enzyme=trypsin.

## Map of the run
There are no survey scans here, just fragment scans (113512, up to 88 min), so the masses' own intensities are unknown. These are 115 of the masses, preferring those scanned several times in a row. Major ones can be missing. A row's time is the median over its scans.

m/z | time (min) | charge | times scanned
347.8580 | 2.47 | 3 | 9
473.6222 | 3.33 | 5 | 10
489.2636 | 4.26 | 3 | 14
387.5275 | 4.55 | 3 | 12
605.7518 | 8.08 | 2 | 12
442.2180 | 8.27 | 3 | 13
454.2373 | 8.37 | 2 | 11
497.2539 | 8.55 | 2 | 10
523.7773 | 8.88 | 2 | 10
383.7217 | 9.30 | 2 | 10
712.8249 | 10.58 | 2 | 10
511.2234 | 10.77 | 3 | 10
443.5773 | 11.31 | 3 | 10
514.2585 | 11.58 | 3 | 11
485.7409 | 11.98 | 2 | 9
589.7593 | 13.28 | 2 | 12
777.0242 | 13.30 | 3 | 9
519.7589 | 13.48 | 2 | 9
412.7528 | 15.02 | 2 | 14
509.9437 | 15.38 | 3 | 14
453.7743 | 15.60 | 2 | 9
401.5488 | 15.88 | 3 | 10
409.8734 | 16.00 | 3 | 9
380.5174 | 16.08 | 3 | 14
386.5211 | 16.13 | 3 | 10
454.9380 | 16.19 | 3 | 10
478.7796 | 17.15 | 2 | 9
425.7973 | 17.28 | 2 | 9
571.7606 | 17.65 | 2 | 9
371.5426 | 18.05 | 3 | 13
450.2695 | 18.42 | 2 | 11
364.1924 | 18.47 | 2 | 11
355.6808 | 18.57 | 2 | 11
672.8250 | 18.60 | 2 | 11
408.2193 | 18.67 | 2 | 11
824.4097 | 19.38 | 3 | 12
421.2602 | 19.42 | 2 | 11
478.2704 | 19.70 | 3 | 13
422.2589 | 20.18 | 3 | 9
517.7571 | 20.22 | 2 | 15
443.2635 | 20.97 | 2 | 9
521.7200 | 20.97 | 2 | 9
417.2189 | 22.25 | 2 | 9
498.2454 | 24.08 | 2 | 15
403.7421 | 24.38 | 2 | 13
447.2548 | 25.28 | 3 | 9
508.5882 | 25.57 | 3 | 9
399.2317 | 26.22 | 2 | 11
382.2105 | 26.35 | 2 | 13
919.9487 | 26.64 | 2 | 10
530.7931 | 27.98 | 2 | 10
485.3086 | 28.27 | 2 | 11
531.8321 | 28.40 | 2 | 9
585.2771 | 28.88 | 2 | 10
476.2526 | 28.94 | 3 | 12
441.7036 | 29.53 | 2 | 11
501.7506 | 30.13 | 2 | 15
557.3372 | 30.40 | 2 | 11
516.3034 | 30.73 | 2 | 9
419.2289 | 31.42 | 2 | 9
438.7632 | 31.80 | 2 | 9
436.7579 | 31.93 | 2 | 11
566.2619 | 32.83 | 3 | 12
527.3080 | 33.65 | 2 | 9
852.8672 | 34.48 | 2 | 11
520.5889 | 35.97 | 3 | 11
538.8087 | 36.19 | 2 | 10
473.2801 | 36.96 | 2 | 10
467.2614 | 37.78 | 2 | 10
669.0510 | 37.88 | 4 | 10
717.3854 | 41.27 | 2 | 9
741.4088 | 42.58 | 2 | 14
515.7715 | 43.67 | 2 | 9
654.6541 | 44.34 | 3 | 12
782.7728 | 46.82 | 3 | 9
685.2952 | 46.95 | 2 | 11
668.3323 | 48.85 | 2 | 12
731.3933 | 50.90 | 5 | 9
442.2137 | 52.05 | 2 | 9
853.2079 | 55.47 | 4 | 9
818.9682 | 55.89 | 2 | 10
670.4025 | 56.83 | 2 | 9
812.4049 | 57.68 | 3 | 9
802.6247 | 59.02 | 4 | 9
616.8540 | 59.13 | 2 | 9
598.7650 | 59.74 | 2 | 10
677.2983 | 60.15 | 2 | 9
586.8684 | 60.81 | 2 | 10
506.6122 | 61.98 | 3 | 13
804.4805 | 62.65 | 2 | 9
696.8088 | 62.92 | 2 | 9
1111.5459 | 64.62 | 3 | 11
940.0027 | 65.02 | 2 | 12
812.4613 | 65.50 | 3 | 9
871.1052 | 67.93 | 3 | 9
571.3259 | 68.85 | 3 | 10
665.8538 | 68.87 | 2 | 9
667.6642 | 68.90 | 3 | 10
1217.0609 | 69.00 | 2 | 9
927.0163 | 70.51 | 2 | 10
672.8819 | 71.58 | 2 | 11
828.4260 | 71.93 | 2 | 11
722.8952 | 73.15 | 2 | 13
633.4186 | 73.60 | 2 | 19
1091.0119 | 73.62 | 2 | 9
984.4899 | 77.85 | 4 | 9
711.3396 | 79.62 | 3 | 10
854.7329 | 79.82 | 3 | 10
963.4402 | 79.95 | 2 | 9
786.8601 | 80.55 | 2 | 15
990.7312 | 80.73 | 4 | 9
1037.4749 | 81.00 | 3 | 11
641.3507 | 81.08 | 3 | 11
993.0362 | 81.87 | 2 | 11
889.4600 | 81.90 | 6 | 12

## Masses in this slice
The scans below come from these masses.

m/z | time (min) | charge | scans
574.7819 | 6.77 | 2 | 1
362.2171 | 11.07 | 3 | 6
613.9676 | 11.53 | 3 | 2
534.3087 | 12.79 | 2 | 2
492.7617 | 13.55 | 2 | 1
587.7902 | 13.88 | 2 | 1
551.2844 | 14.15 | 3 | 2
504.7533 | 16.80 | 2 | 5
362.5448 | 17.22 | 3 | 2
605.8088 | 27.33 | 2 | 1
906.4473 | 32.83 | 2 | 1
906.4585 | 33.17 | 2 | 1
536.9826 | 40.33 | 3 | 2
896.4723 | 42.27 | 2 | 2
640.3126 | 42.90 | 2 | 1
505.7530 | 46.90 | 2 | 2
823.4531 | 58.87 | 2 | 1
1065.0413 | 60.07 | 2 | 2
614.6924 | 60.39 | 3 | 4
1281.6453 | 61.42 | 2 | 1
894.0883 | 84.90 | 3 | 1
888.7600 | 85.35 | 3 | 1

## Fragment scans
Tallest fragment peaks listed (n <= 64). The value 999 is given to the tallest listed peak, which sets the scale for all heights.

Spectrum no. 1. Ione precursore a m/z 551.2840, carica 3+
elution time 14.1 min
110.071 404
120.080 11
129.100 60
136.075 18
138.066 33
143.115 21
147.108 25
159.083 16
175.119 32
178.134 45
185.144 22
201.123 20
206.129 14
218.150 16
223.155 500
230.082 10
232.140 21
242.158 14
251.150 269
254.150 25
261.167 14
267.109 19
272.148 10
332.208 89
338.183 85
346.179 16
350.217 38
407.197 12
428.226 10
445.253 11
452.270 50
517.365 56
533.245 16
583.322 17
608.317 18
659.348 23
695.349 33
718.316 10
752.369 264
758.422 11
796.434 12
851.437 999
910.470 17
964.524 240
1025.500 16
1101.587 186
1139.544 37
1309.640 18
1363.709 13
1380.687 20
ID: ASIAGLNDNNVEHVAK
Assignment confidence: 99%
Assignments: 110.071 is imm. H, 1139.544 is y(10), 254.150 is b(3)-18, 201.123 is y(2)-17, 1380.687 is y(13), 1309.640 is y(12), 910.470 is y(8), 583.322 is y(5), 218.150 is y(2), 1025.500 is y(9), 796.434 is y(7)

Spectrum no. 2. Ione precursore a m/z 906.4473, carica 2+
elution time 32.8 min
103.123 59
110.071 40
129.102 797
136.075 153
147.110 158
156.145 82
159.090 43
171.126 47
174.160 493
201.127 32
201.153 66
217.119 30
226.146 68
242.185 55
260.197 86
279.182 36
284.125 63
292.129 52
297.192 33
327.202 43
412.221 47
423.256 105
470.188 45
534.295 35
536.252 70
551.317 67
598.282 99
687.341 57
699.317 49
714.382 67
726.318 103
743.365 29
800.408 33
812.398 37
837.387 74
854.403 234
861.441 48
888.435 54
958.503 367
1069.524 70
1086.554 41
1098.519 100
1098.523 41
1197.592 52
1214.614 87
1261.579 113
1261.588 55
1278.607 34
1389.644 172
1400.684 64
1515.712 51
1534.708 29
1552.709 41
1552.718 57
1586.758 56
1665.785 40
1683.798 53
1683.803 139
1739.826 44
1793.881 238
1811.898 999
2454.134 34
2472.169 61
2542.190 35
ID: KPADADQQPFYQYLK
Assignment confidence: 90%
Assignments: 1811.898 is precursor, 129.102 is y(1)-18, 958.503 is y(7), 854.403 is b(8), 1389.644 is b(12), 147.110 is y(1), 136.075 is imm. Y, 1683.803 is y(14), 423.256 is y(3), 598.282 is b(6), 1214.614 is y(9), 260.197 is y(2), 1069.524 is y(8)-17, 536.252 is internal QPFY, 714.382 is y(5), 551.317 is y(4), 1400.684 is y(11), 284.125 is internal PAD, 1586.758 is y(13), 1261.588 is b(11), 242.185 is y(2)-18, 1197.592 is y(9)-17, 1515.712 is y(12), 699.317 is internal PFYQY, 861.441 is y(6), 412.221 is b(4), 470.188 is internal PADAD, 1552.709 is b(13), 1098.523 is b(10), 1086.554 is y(8), 1665.785 is b(14), 812.398 is internal PFYQYL, 279.182 is b(3)-18, 534.295 is y(4)-17, 297.192 is b(3), 1534.708 is b(13)-18

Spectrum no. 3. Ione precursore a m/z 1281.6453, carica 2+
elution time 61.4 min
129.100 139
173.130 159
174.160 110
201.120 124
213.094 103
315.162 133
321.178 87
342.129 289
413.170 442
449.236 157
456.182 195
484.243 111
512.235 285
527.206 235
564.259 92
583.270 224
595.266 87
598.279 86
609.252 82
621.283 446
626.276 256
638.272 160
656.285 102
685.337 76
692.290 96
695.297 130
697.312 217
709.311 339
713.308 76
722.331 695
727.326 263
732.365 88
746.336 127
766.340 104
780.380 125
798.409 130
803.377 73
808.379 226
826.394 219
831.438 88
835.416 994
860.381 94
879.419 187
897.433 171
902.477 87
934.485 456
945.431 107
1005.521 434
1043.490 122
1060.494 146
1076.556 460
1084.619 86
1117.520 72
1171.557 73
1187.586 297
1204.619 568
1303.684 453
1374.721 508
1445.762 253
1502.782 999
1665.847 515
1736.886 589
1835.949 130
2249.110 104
ID: SINPDEAVAYGAAVQAAVLTGDQSSK
Assignment confidence: 90%
Assignments: 1502.782 is y(16), 835.416 is y(8), 722.331 is y(7), 1736.886 is y(18), 1204.619 is y(12), 1665.847 is y(17), 1374.721 is y(14), 1076.556 is y(11), 934.485 is y(9), 1303.684 is y(13), 621.283 is y(6), 413.170 is internal PDEA, 1005.521 is y(10), 709.311 is b(7)-18, 1187.586 is y(12)-17, 342.129 is internal PDE, 512.235 is internal PDEAV, 727.326 is b(7), 1445.762 is y(15), 808.379 is b(8)-18, 583.270 is internal PDEAVA, 826.394 is b(8), 879.419 is b(9)-18, 897.433 is b(9), 638.272 is b(6)-18, 173.130 is a(2), 449.236 is y(4), 1060.494 is b(10), 315.162 is b(3), 1835.949 is y(19), 656.285 is b(6), 564.259 is y(5), 321.178 is y(3), 1117.520 is b(11)

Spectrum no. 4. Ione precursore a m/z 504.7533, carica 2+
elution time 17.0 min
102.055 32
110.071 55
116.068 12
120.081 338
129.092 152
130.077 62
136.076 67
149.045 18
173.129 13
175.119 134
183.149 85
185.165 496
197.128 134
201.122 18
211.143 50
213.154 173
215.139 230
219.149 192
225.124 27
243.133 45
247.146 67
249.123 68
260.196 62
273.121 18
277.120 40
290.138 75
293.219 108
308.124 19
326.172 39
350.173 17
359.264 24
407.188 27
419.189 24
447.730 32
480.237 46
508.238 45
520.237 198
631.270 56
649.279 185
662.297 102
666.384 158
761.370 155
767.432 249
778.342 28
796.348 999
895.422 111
ID: LVFETEDR
Assignment confidence: 99%
Assignments: 796.348 is y(6), 185.165 is a(2), 120.081 is imm. F, 520.237 is y(4), 219.149 is internal VF-28, 649.279 is y(5), 175.119 is y(1), 895.422 is y(7), 249.123 is internal FE-28, 247.146 is internal VF, 631.270 is y(5)-18, 277.120 is internal FE, 102.055 is imm. E, 778.342 is y(6)-18, 419.189 is y(3), 273.121 is y(2)-17

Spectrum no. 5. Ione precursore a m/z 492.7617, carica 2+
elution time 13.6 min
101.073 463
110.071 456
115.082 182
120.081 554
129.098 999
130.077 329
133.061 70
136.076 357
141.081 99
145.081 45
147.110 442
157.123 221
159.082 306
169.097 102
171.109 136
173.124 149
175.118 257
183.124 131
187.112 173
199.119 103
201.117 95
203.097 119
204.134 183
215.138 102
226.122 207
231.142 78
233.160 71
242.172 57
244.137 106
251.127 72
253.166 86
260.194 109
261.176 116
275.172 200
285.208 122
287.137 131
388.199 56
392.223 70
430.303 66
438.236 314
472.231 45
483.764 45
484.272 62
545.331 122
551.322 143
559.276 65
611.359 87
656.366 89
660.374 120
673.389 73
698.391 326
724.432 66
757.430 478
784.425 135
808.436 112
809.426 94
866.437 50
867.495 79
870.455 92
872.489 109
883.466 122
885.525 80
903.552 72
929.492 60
ID: TGQFIYAGK
Assignment confidence: 99%
Assignments: 120.081 is imm. F, 136.076 is imm. Y, 698.391 is y(6), 438.236 is y(4), 275.172 is y(3), 204.134 is y(2), 551.322 is y(5), 287.137 is b(3), 883.466 is y(8), 809.426 is y(7)-17, 866.437 is y(8)-17, 483.764 is precursor-18^2+

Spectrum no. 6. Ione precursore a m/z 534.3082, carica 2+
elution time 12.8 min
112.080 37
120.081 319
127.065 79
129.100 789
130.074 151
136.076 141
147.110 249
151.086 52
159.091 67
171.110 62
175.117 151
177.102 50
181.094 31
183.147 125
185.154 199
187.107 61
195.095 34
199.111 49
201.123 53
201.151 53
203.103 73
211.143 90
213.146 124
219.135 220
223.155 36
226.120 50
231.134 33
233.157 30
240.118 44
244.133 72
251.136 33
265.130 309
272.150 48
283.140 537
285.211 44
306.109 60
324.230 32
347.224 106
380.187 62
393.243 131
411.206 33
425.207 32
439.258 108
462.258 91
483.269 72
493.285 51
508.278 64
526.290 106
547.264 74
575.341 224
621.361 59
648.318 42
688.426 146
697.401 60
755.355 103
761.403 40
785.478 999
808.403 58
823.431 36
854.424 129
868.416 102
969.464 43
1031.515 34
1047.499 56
ID: N[-17.0265]GKPILDSIK
Assignment confidence: 65%
Assignments: 785.478 is y(7), 283.140 is b(3), 265.130 is b(3)-18, 147.110 is y(1), 575.341 is y(5), 688.426 is y(6), 393.243 is y(7)^2+, 439.258 is internal PILD, 526.290 is internal PILDS, 462.258 is y(4), 380.187 is b(4), 324.230 is internal PIL

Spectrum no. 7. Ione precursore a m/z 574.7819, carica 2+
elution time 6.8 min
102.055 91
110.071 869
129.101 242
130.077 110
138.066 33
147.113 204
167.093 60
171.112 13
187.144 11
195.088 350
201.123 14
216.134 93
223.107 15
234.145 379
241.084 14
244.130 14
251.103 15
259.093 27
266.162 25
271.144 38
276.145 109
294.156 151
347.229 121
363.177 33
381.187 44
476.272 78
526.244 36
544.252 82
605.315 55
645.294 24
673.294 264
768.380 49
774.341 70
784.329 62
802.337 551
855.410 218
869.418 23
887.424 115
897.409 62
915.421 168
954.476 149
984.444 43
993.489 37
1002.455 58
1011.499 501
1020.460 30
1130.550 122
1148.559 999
ID: HGVSYEELSK
Assignment confidence: 99%
Assignments: 1148.559 is precursor, 110.071 is imm. H, 802.337 is b(7), 1011.499 is y(9), 234.145 is y(2), 195.088 is b(2), 673.294 is b(6), 129.101 is y(1)-18, 855.410 is y(7), 147.113 is y(1), 915.421 is b(8), 294.156 is b(3), 954.476 is y(8), 347.229 is y(3), 887.424 is a(8), 276.145 is b(3)-18, 216.134 is y(2)-18, 102.055 is imm. E, 544.252 is b(5), 476.272 is y(4), 774.341 is a(7), 784.329 is b(7)-18, 897.409 is b(8)-18, 167.093 is a(2), 1002.455 is b(9), 605.315 is y(5), 768.380 is y(6), 381.187 is b(4), 984.444 is b(9)-18, 993.489 is y(9)-18, 526.244 is b(5)-18, 363.177 is b(4)-18, 259.093 is internal EE, 266.162 is a(3), 251.103 is internal SY, 223.107 is internal SY-28, 201.123 is internal LS, 244.130 is internal GVS, 241.084 is internal EE-18

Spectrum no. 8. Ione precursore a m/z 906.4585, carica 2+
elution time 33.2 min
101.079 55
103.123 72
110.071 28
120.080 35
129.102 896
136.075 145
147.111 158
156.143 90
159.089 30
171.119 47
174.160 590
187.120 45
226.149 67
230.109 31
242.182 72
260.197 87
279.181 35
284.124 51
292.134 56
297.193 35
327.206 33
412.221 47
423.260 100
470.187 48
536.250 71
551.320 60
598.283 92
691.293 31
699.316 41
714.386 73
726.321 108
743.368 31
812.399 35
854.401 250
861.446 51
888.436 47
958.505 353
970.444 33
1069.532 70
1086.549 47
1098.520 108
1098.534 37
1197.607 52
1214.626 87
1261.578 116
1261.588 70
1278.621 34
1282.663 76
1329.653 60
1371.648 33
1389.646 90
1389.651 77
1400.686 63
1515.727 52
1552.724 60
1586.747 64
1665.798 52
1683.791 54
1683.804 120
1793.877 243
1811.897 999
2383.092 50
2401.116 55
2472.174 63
The same precursor as scan 2 and at about the same time. The peaks in common include scan 2's y(6), y(7), y(8), y(9), y(11), y(12), y(13) and y(14).
ID: KPADADQQPFYQYLK
Assignment confidence: 90%
Assignments: 1811.897 is precursor, 129.102 is y(1)-18, 958.505 is y(7), 854.401 is b(8), 147.111 is y(1), 136.075 is imm. Y, 1683.804 is y(14), 1098.520 is b(10), 423.260 is y(3), 598.283 is b(6), 1389.646 is b(12), 1214.626 is y(9), 260.197 is y(2), 714.386 is y(5), 536.250 is internal QPFY, 1069.532 is y(8)-17, 1261.588 is b(11), 1586.747 is y(13), 1400.686 is y(11), 1552.724 is b(13), 551.320 is y(4), 1329.653 is y(10), 1665.798 is b(14), 1197.607 is y(9)-17, 1515.727 is y(12), 861.446 is y(6), 284.124 is internal PAD, 470.187 is internal PADAD, 1086.549 is y(8), 412.221 is b(4), 699.316 is internal PFYQY, 297.193 is b(3), 279.181 is b(3)-18, 812.399 is internal PFYQYL, 120.080 is imm. F, 1371.648 is b(12)-18

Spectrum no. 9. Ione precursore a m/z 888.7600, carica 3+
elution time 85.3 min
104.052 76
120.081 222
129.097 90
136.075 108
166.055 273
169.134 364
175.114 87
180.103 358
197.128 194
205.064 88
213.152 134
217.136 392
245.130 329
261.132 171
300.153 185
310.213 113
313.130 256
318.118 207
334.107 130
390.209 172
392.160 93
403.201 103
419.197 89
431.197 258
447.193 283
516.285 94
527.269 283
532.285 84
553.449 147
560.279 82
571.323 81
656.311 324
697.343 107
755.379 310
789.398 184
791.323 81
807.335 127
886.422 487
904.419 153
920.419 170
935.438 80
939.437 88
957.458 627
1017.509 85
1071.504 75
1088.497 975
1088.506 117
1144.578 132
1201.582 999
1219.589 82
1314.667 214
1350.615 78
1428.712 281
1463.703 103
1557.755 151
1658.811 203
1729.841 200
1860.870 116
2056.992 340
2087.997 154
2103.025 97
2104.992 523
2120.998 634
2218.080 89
ID: IM[+15.9949]GELPFMATENIIMAMVEHGASR
Assignment confidence: 95%
Assignments: 1201.582 is y(11), 1088.497 is y(10), 2120.998 is b(19)-17, 957.458 is y(9), 2104.992 is y(19), 886.422 is y(8), 217.136 is internal PF-28, 245.130 is internal PF, 656.311 is y(6), 755.379 is y(7), 527.269 is y(5), 447.193 is b(4), 1428.712 is y(13), 431.197 is internal AMVE, 120.081 is imm. F, 1314.667 is y(12), 1658.811 is y(15), 1729.841 is y(16), 197.128 is b(2)-64, 390.209 is y(4), 261.132 is b(2), 2087.997 is y(19)-17, 1557.755 is y(14), 334.107 is internal M[+15.9949]GE, 1860.870 is y(17), 1463.703 is b(13), 419.197 is a(4), 2218.080 is y(20), 205.064 is internal M[+15.9949]G, 939.437 is y(9)-18, 532.285 is a(5), 560.279 is b(5), 935.438 is b(8), 1350.615 is b(12), 104.052 is imm. M

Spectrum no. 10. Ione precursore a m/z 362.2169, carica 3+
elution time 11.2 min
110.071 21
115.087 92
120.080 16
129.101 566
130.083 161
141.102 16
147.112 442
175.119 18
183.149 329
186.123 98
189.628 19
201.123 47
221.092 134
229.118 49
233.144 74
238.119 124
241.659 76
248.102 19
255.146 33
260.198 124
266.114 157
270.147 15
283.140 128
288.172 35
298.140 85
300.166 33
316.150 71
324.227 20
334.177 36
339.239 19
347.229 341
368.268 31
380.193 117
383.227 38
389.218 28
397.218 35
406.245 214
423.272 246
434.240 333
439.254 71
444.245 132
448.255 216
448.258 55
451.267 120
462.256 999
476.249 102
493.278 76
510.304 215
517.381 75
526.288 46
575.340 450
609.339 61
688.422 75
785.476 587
ID: NGKPILDSIK
Assignment confidence: 99%
Assignments: 462.256 is y(4), 785.476 is y(7), 129.101 is y(1)-18, 575.340 is y(5), 147.112 is y(1), 347.229 is y(3), 510.304 is b(5), 444.245 is y(4)-18, 283.140 is b(3)-17, 260.198 is y(2), 380.193 is b(4)-17, 186.123 is internal GK, 298.140 is internal LDS-18, 493.278 is b(5)-17, 688.422 is y(6), 439.254 is internal PILD, 316.150 is internal LDS, 229.118 is internal LD, 201.123 is internal SI, 526.288 is internal PILDS, 288.172 is y(5)^2+, 397.218 is b(4), 300.166 is b(3), 324.227 is internal PIL, 339.239 is internal KPI

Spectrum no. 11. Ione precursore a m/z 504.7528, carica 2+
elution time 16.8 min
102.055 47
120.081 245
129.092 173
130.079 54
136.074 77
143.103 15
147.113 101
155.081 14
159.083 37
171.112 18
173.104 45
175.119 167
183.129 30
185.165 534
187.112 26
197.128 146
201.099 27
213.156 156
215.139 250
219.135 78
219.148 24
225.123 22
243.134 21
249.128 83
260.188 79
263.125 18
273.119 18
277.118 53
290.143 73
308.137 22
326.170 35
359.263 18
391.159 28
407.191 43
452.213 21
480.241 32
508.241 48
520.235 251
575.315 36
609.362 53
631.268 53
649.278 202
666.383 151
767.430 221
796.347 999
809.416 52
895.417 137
The same precursor as scan 4 and at about the same time. Shared peaks include scan 4's y(1), y(4), y(5), y(6) and y(7).
ID: LVFETEDR
Assignment confidence: 99%
Assignments: 796.347 is y(6), 185.165 is a(2), 520.235 is y(4), 120.081 is imm. F, 649.278 is y(5), 175.119 is y(1), 895.417 is y(7), 290.143 is y(2), 631.268 is y(5)-18, 277.118 is internal FE, 102.055 is imm. E, 273.119 is y(2)-17

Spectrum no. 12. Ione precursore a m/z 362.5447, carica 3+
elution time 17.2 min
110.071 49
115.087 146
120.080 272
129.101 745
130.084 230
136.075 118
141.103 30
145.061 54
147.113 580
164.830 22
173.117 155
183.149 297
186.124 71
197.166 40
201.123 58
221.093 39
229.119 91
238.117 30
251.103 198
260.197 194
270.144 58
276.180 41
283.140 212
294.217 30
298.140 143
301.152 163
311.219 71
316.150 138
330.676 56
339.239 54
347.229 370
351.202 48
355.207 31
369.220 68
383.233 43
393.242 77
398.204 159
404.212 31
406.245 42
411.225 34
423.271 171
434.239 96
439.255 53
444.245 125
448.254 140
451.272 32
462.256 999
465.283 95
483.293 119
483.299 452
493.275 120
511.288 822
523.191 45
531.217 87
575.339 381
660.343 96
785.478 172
Relative to scan 10, this peptide measures about 0.98 Da heavier. Recurring here: that scan's y(1), y(2), y(3), y(4), y(5) and y(7). Shifted by that mass: scan 10's b(3) to 301.152, b(4) to 398.204, b(5) to 511.288.
ID: N[+0.9840]GKPILDSIK
Assignment confidence: 99%
Assignments: 462.256 is y(4), 511.288 is b(5), 129.101 is y(1)-18, 147.113 is y(1), 575.339 is y(5), 347.229 is y(3), 283.140 is b(3)-18, 260.197 is y(2), 785.478 is y(7), 301.152 is b(3), 398.204 is b(4), 298.140 is internal LDS-18, 316.150 is internal LDS, 444.245 is y(4)-18, 493.275 is b(5)-18, 483.293 is a(5), 229.119 is internal LD, 393.242 is y(7)^2+, 186.124 is internal GK, 201.123 is internal SI, 339.239 is internal KPI, 145.061 is a(2), 439.255 is internal PILD

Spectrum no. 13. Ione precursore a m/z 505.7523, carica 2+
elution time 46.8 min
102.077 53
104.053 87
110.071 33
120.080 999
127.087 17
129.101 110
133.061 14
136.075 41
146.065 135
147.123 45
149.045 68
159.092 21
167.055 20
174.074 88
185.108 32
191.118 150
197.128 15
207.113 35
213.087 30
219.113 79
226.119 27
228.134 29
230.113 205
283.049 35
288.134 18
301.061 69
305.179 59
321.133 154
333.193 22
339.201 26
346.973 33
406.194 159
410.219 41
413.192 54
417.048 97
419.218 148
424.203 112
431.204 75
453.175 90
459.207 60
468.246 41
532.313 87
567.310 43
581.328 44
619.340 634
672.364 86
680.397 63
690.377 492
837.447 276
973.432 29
ID: [+42.0106]-MFASINSAK
Assignment confidence: 99%
Assignments: 120.080 is imm. F, 619.340 is y(6), 690.377 is y(7), 837.447 is y(8), 321.133 is b(2), 191.118 is internal FA-28, 419.218 is y(4), 146.065 is a(1), 129.101 is y(1)-18, 532.313 is y(5), 104.053 is imm. M, 672.364 is y(7)-18, 219.113 is internal FA, 305.179 is y(3), 410.219 is y(8)-18^2+, 228.134 is internal IN

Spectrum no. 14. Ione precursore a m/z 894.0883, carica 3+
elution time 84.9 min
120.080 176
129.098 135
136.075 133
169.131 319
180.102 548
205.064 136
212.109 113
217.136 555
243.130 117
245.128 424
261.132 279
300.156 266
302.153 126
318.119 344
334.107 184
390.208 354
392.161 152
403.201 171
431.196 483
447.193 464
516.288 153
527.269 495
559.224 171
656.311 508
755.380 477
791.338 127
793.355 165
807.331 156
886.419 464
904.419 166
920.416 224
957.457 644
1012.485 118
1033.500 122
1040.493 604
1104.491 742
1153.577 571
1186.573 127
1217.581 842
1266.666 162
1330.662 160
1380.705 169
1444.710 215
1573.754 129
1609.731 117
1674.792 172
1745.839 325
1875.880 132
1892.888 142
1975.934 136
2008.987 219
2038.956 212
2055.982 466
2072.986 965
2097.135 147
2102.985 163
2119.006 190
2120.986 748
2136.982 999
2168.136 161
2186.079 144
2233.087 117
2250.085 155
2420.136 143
Against scan 9, the neutral mass is about 15.98 Da heavier. Recurring here: scan 9's y(4), y(5), y(6), y(7), y(8) and y(9). Moved by the same mass: that scan's y(10) to 1104.491, y(11) to 1217.581, y(12) to 1330.662, y(13) to 1444.710, y(14) to 1573.754.
ID: IMGELPFM[+15.9949]ATENIIM[+15.9949]AMVEHGASR
Assignment confidence: 75%
Competing matches: IM[+15.9949]GELPFMATENIIM[+15.9949]AMVEHGASR (20%)
These differ only in where the modification sits.
Assignments for the leading candidate: 2136.982 is y(19), 2072.986 is y(19)-64, 1217.581 is y(11), 1104.491 is y(10), 957.457 is y(9), 1040.493 is y(10)-64, 1153.577 is y(11)-64, 217.136 is a(2), 656.311 is y(6), 527.269 is y(5), 431.196 is b(4), 755.380 is y(7), 886.419 is y(8), 245.128 is internal PF, 390.208 is y(4), 1745.839 is y(16), 300.156 is internal GEL, 1444.710 is y(13), 120.080 is imm. F, 1674.792 is y(15), 403.201 is a(4), 1380.705 is y(13)-64, 1266.666 is y(12)-64, 1330.662 is y(12), 2250.085 is y(20), 392.161 is internal PFM[+15.9949], 2186.079 is y(20)-64, 1975.934 is y(18)-64, 1573.754 is y(14), 302.153 is b(3)

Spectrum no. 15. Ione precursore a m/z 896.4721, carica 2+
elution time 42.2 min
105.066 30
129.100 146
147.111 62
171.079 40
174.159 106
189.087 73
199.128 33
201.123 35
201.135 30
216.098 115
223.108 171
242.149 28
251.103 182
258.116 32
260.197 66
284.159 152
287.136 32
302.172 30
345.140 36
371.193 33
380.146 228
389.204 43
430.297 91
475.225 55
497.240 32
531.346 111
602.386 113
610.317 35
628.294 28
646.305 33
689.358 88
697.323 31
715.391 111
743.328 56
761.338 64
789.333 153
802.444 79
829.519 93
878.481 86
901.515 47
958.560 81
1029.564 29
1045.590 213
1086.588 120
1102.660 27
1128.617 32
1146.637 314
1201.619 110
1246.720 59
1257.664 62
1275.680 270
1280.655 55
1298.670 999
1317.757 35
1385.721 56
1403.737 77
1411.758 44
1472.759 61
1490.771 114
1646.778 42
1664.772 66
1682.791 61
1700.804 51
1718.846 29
ID: STLSQETSENLATGILK
Assignment confidence: 99%
Assignments: 1146.637 is y(11), 1275.680 is y(12), 1045.590 is y(10), 284.159 is b(3)-18, 1490.771 is y(14), 602.386 is y(6), 531.346 is y(5), 829.519 is y(8), 958.560 is y(9), 1403.737 is y(13), 189.087 is b(2), 260.197 is y(2), 1257.664 is y(12)-18, 147.111 is y(1), 1472.759 is y(14)-18, 1385.721 is y(13)-18, 389.204 is b(4), 345.140 is internal SQE, 646.305 is b(6), 371.193 is b(4)-18, 1128.617 is y(11)-18, 302.172 is b(3), 628.294 is b(6)-18

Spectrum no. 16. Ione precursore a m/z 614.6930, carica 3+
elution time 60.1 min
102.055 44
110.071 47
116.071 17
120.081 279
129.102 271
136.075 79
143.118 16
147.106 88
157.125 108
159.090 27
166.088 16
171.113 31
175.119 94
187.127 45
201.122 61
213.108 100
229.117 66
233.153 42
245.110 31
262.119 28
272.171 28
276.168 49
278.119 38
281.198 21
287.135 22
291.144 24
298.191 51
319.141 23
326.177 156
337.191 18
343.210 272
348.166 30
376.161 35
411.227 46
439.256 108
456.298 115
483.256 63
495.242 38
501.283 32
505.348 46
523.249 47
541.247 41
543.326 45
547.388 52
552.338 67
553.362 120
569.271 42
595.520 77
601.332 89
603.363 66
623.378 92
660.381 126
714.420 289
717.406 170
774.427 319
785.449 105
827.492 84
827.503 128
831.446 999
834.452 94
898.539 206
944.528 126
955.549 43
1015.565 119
ID: FKPDIIIAIGGGGFIPAR
Assignment confidence: 65%
Competing matches: FKPDLIIAIGGGGFIPAR (30%)
The sequence fits with Ile and with Leu.
Assignments for the leading candidate: 831.446 is y(9), 774.427 is y(8), 714.420 is b(6), 120.081 is imm. F, 343.210 is y(3), 898.539 is b(8), 717.406 is y(7), 326.177 is y(3)-17, 827.503 is b(7), 660.381 is y(6), 944.528 is y(10), 1015.565 is y(11), 456.298 is y(4), 439.256 is internal PDII, 175.119 is y(1), 623.378 is internal PDIIIA, 601.332 is b(5), 552.338 is internal PDIII, 229.117 is internal DI, 603.363 is y(5), 201.122 is internal DI-28, 276.168 is b(2), 171.113 is internal IG, 262.119 is internal GGF, 319.141 is internal GGGF, 143.118 is internal IG-28

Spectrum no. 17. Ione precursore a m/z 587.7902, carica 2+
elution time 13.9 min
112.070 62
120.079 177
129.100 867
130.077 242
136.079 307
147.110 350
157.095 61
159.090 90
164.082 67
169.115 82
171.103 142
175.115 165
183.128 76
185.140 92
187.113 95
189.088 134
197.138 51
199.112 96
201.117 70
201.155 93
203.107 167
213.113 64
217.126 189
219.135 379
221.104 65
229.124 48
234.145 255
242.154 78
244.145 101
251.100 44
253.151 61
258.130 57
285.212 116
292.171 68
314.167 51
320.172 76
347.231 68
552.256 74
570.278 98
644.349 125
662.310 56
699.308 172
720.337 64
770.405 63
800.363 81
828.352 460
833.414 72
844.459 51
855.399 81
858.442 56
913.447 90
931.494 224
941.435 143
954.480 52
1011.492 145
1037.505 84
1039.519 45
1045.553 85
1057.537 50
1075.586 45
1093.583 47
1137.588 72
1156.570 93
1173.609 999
Against scan 7, the neutral mass is about 26.02 Da heavier. Shared peaks include scan 7's y(2), y(3), y(7), y(8) and y(9). Moved by the same mass: that scan's b(2) to 221.104, b(3) to 320.172, b(6) to 699.308, b(7) to 828.352, b(8) to 941.435.
ID: [+26.0157]-HGVSYEELSK
Assignment confidence: 85%
Assignments: 828.352 is b(7), 234.145 is y(2), 699.308 is b(6), 1011.492 is y(9), 941.435 is b(8), 913.447 is a(8), 855.399 is y(7), 800.363 is a(7), 320.172 is b(3), 552.256 is b(5)-18, 347.231 is y(3), 164.082 is b(1), 221.104 is b(2), 954.480 is y(8)

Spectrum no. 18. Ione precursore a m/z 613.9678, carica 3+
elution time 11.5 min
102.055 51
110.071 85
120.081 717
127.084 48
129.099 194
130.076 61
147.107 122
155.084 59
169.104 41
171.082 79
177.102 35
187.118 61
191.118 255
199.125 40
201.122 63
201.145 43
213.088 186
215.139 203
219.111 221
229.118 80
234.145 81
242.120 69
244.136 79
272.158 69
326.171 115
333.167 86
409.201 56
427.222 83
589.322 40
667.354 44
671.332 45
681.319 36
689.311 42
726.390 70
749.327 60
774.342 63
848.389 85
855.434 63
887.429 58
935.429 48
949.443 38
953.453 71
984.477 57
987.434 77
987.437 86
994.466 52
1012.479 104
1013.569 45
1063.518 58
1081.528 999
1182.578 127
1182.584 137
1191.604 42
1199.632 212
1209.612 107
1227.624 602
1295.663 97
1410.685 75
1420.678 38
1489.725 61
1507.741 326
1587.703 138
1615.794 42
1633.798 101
ID: FANPDLTPEEHQQVSK
Assignment confidence: 99%
Assignments: 1081.528 is y(9), 120.081 is imm. F, 1507.741 is y(13), 191.118 is a(2), 219.111 is b(2), 215.139 is internal LT, 213.088 is internal PD, 1182.578 is y(10), 326.171 is internal PDL, 1295.663 is y(11), 110.071 is imm. H, 427.222 is internal PDLT, 234.145 is y(2), 229.118 is internal DL, 1410.685 is y(12), 726.390 is y(6), 855.434 is y(7), 201.122 is internal DL-28, 1489.725 is y(13)-18, 749.327 is internal PEEHQQ, 1063.518 is y(9)-18, 984.477 is y(8), 102.055 is imm. E

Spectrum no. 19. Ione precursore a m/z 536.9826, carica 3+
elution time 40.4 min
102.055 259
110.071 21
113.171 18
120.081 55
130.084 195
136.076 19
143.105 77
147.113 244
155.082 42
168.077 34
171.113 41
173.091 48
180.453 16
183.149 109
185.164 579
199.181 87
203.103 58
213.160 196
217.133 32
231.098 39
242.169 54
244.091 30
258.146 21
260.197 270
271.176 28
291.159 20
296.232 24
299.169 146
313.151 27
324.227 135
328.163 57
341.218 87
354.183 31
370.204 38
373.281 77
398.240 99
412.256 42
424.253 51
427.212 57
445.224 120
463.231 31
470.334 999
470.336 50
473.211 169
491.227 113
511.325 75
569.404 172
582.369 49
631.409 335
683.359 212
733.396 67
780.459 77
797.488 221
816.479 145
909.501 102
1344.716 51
ID: LVQGLATENNVPLIK
Assignment confidence: 99%
Assignments: 470.334 is y(4), 185.164 is a(2), 260.197 is y(2), 102.055 is imm. E, 147.113 is y(1), 797.488 is y(7), 213.160 is b(2), 569.404 is y(5), 324.227 is internal PLI, 909.501 is y(8)-17, 398.240 is b(4), 341.218 is b(3), 780.459 is y(7)-17, 373.281 is y(3), 511.325 is b(5), 203.103 is internal TE-28, 328.163 is internal NNV, 424.253 is internal NVPL, 173.091 is internal AT, 155.082 is internal AT-18, 171.113 is internal GL, 231.098 is internal TE, 244.091 is internal EN

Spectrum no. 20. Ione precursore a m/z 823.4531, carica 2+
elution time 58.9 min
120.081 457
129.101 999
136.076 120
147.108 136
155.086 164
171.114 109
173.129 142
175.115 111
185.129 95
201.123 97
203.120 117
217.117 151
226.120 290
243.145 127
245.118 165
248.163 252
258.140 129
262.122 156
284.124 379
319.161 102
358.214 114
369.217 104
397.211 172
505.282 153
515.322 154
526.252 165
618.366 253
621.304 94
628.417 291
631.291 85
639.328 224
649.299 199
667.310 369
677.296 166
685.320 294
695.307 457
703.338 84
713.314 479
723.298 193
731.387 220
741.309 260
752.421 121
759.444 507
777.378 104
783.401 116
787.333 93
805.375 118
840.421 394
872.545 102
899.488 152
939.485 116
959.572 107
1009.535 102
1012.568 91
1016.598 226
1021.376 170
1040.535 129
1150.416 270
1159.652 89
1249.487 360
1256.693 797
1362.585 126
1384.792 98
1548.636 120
ID: FNKPFLFLIYDTK
Assignment confidence: 99%
Assignments: 129.101 is y(1)-18, 1256.693 is y(10), 120.081 is imm. F, 618.366 is internal PFLFL, 248.163 is y(2), 639.328 is y(5), 526.252 is y(4), 262.122 is b(2), 505.282 is internal PFLF, 899.488 is y(7), 752.421 is y(6), 136.076 is imm. Y, 358.214 is internal PFL, 1384.792 is y(11), 1012.568 is y(8), 1159.652 is y(9)

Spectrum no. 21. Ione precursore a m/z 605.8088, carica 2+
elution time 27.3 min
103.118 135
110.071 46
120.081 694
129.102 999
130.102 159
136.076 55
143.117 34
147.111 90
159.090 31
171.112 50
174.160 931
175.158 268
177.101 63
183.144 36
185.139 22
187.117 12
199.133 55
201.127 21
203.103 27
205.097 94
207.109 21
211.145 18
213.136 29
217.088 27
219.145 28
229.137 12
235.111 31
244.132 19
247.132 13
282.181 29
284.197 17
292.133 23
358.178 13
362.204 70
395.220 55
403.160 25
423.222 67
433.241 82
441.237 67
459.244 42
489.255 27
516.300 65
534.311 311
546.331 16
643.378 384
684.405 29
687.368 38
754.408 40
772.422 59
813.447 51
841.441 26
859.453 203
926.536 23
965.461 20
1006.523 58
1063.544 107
ID: FGFSEPIASQK
Assignment confidence: 99%
Assignments: 129.102 is y(1)-18, 120.081 is imm. F, 643.378 is y(6), 859.453 is y(8), 1063.544 is y(10), 205.097 is b(2), 147.111 is y(1), 433.241 is y(4), 362.204 is y(3), 177.101 is a(2), 772.422 is y(7), 1006.523 is y(9), 754.408 is y(7)-18, 282.181 is internal PIA, 841.441 is y(8)-18, 546.331 is y(5)

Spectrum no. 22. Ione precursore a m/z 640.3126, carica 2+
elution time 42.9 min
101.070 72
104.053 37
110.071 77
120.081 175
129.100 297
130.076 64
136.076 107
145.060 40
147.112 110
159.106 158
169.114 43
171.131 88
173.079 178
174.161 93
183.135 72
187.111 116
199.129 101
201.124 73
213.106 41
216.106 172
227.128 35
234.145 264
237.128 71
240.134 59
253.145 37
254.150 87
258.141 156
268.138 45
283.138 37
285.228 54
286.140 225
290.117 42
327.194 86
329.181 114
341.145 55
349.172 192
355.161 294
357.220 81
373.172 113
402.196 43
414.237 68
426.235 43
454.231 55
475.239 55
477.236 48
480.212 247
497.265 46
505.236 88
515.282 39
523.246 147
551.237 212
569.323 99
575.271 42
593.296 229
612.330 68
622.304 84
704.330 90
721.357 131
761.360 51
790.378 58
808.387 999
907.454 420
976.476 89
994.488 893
ID: DGLSVSQLMDSK
Assignment confidence: 99%
Assignments: 808.387 is y(7), 994.488 is y(9), 907.454 is y(8), 129.100 is y(1)-18, 355.161 is b(4)-18, 234.145 is y(2), 480.212 is y(4), 593.296 is y(5), 286.140 is b(3), 349.172 is y(3), 258.141 is a(3), 721.357 is y(6), 329.181 is internal SQL, 373.172 is b(4), 147.112 is y(1), 704.330 is y(6)-17, 976.476 is y(9)-18, 201.124 is internal LS, 101.070 is imm. Q, 790.378 is y(7)-18, 454.231 is y(8)^2+, 402.196 is internal SVSQ, 145.060 is a(2), 104.053 is imm. M

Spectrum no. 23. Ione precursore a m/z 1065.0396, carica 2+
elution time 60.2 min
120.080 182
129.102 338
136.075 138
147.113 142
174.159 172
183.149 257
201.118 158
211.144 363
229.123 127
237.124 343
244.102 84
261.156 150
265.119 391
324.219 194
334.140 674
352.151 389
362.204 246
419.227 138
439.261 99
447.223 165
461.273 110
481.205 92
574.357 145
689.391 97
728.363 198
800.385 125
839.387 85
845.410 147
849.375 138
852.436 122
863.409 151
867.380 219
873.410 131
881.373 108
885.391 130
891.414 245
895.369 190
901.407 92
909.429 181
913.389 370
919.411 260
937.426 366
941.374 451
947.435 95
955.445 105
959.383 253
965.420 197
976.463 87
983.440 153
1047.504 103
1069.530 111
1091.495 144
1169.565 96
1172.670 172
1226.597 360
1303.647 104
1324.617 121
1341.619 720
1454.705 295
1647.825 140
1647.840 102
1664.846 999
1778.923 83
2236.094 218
ID: TYSLPLLN[+0.9840]GTESYDLVTNK
Assignment confidence: 99%
Assignments: 1664.846 is y(15), 1341.619 is y(12), 334.140 is b(3)-18, 265.119 is b(2), 352.151 is b(3), 211.144 is internal LP, 1226.597 is y(11), 237.124 is a(2), 129.102 is y(1)-18, 1454.705 is y(13), 183.149 is internal LP-28, 362.204 is y(3), 447.223 is b(4)-18, 261.156 is y(2), 574.357 is y(5), 147.113 is y(1), 1647.825 is y(15)-17, 136.075 is imm. Y, 461.273 is y(4), 689.391 is y(6), 1169.565 is y(10)

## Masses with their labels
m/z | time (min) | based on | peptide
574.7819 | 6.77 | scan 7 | HGVSYEELSK
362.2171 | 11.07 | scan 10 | NGKPILDSIK
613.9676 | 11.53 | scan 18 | FANPDLTPEEHQQVSK
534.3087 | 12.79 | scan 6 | N[-17.0265]GKPILDSIK (uncertain)
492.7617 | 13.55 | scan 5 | TGQFIYAGK
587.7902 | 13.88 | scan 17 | [+26.0157]-HGVSYEELSK
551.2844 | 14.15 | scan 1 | ASIAGLNDNNVEHVAK
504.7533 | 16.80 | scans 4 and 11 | LVFETEDR
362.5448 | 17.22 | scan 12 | N[+0.9840]GKPILDSIK
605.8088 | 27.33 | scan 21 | FGFSEPIASQK
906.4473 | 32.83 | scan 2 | KPADADQQPFYQYLK
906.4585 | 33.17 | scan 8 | KPADADQQPFYQYLK
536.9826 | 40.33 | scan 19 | LVQGLATENNVPLIK
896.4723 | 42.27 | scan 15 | STLSQETSENLATGILK
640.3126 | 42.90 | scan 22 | DGLSVSQLMDSK
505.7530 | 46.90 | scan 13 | [+42.0106]-MFASINSAK
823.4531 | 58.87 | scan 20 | FNKPFLFLIYDTK
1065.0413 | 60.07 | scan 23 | TYSLPLLN[+0.9840]GTESYDLVTNK
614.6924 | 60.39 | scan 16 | FKPDIIIAIGGGGFIPAR (I or L uncertain)
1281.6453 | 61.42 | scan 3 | SINPDEAVAYGAAVQAAVLTGDQSSK
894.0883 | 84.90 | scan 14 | IMGELPFM[+15.9949]ATENIIM[+15.9949]AMVEHGASR (site uncertain)
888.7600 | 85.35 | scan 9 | IM[+15.9949]GELPFMATENIIMAMVEHGASR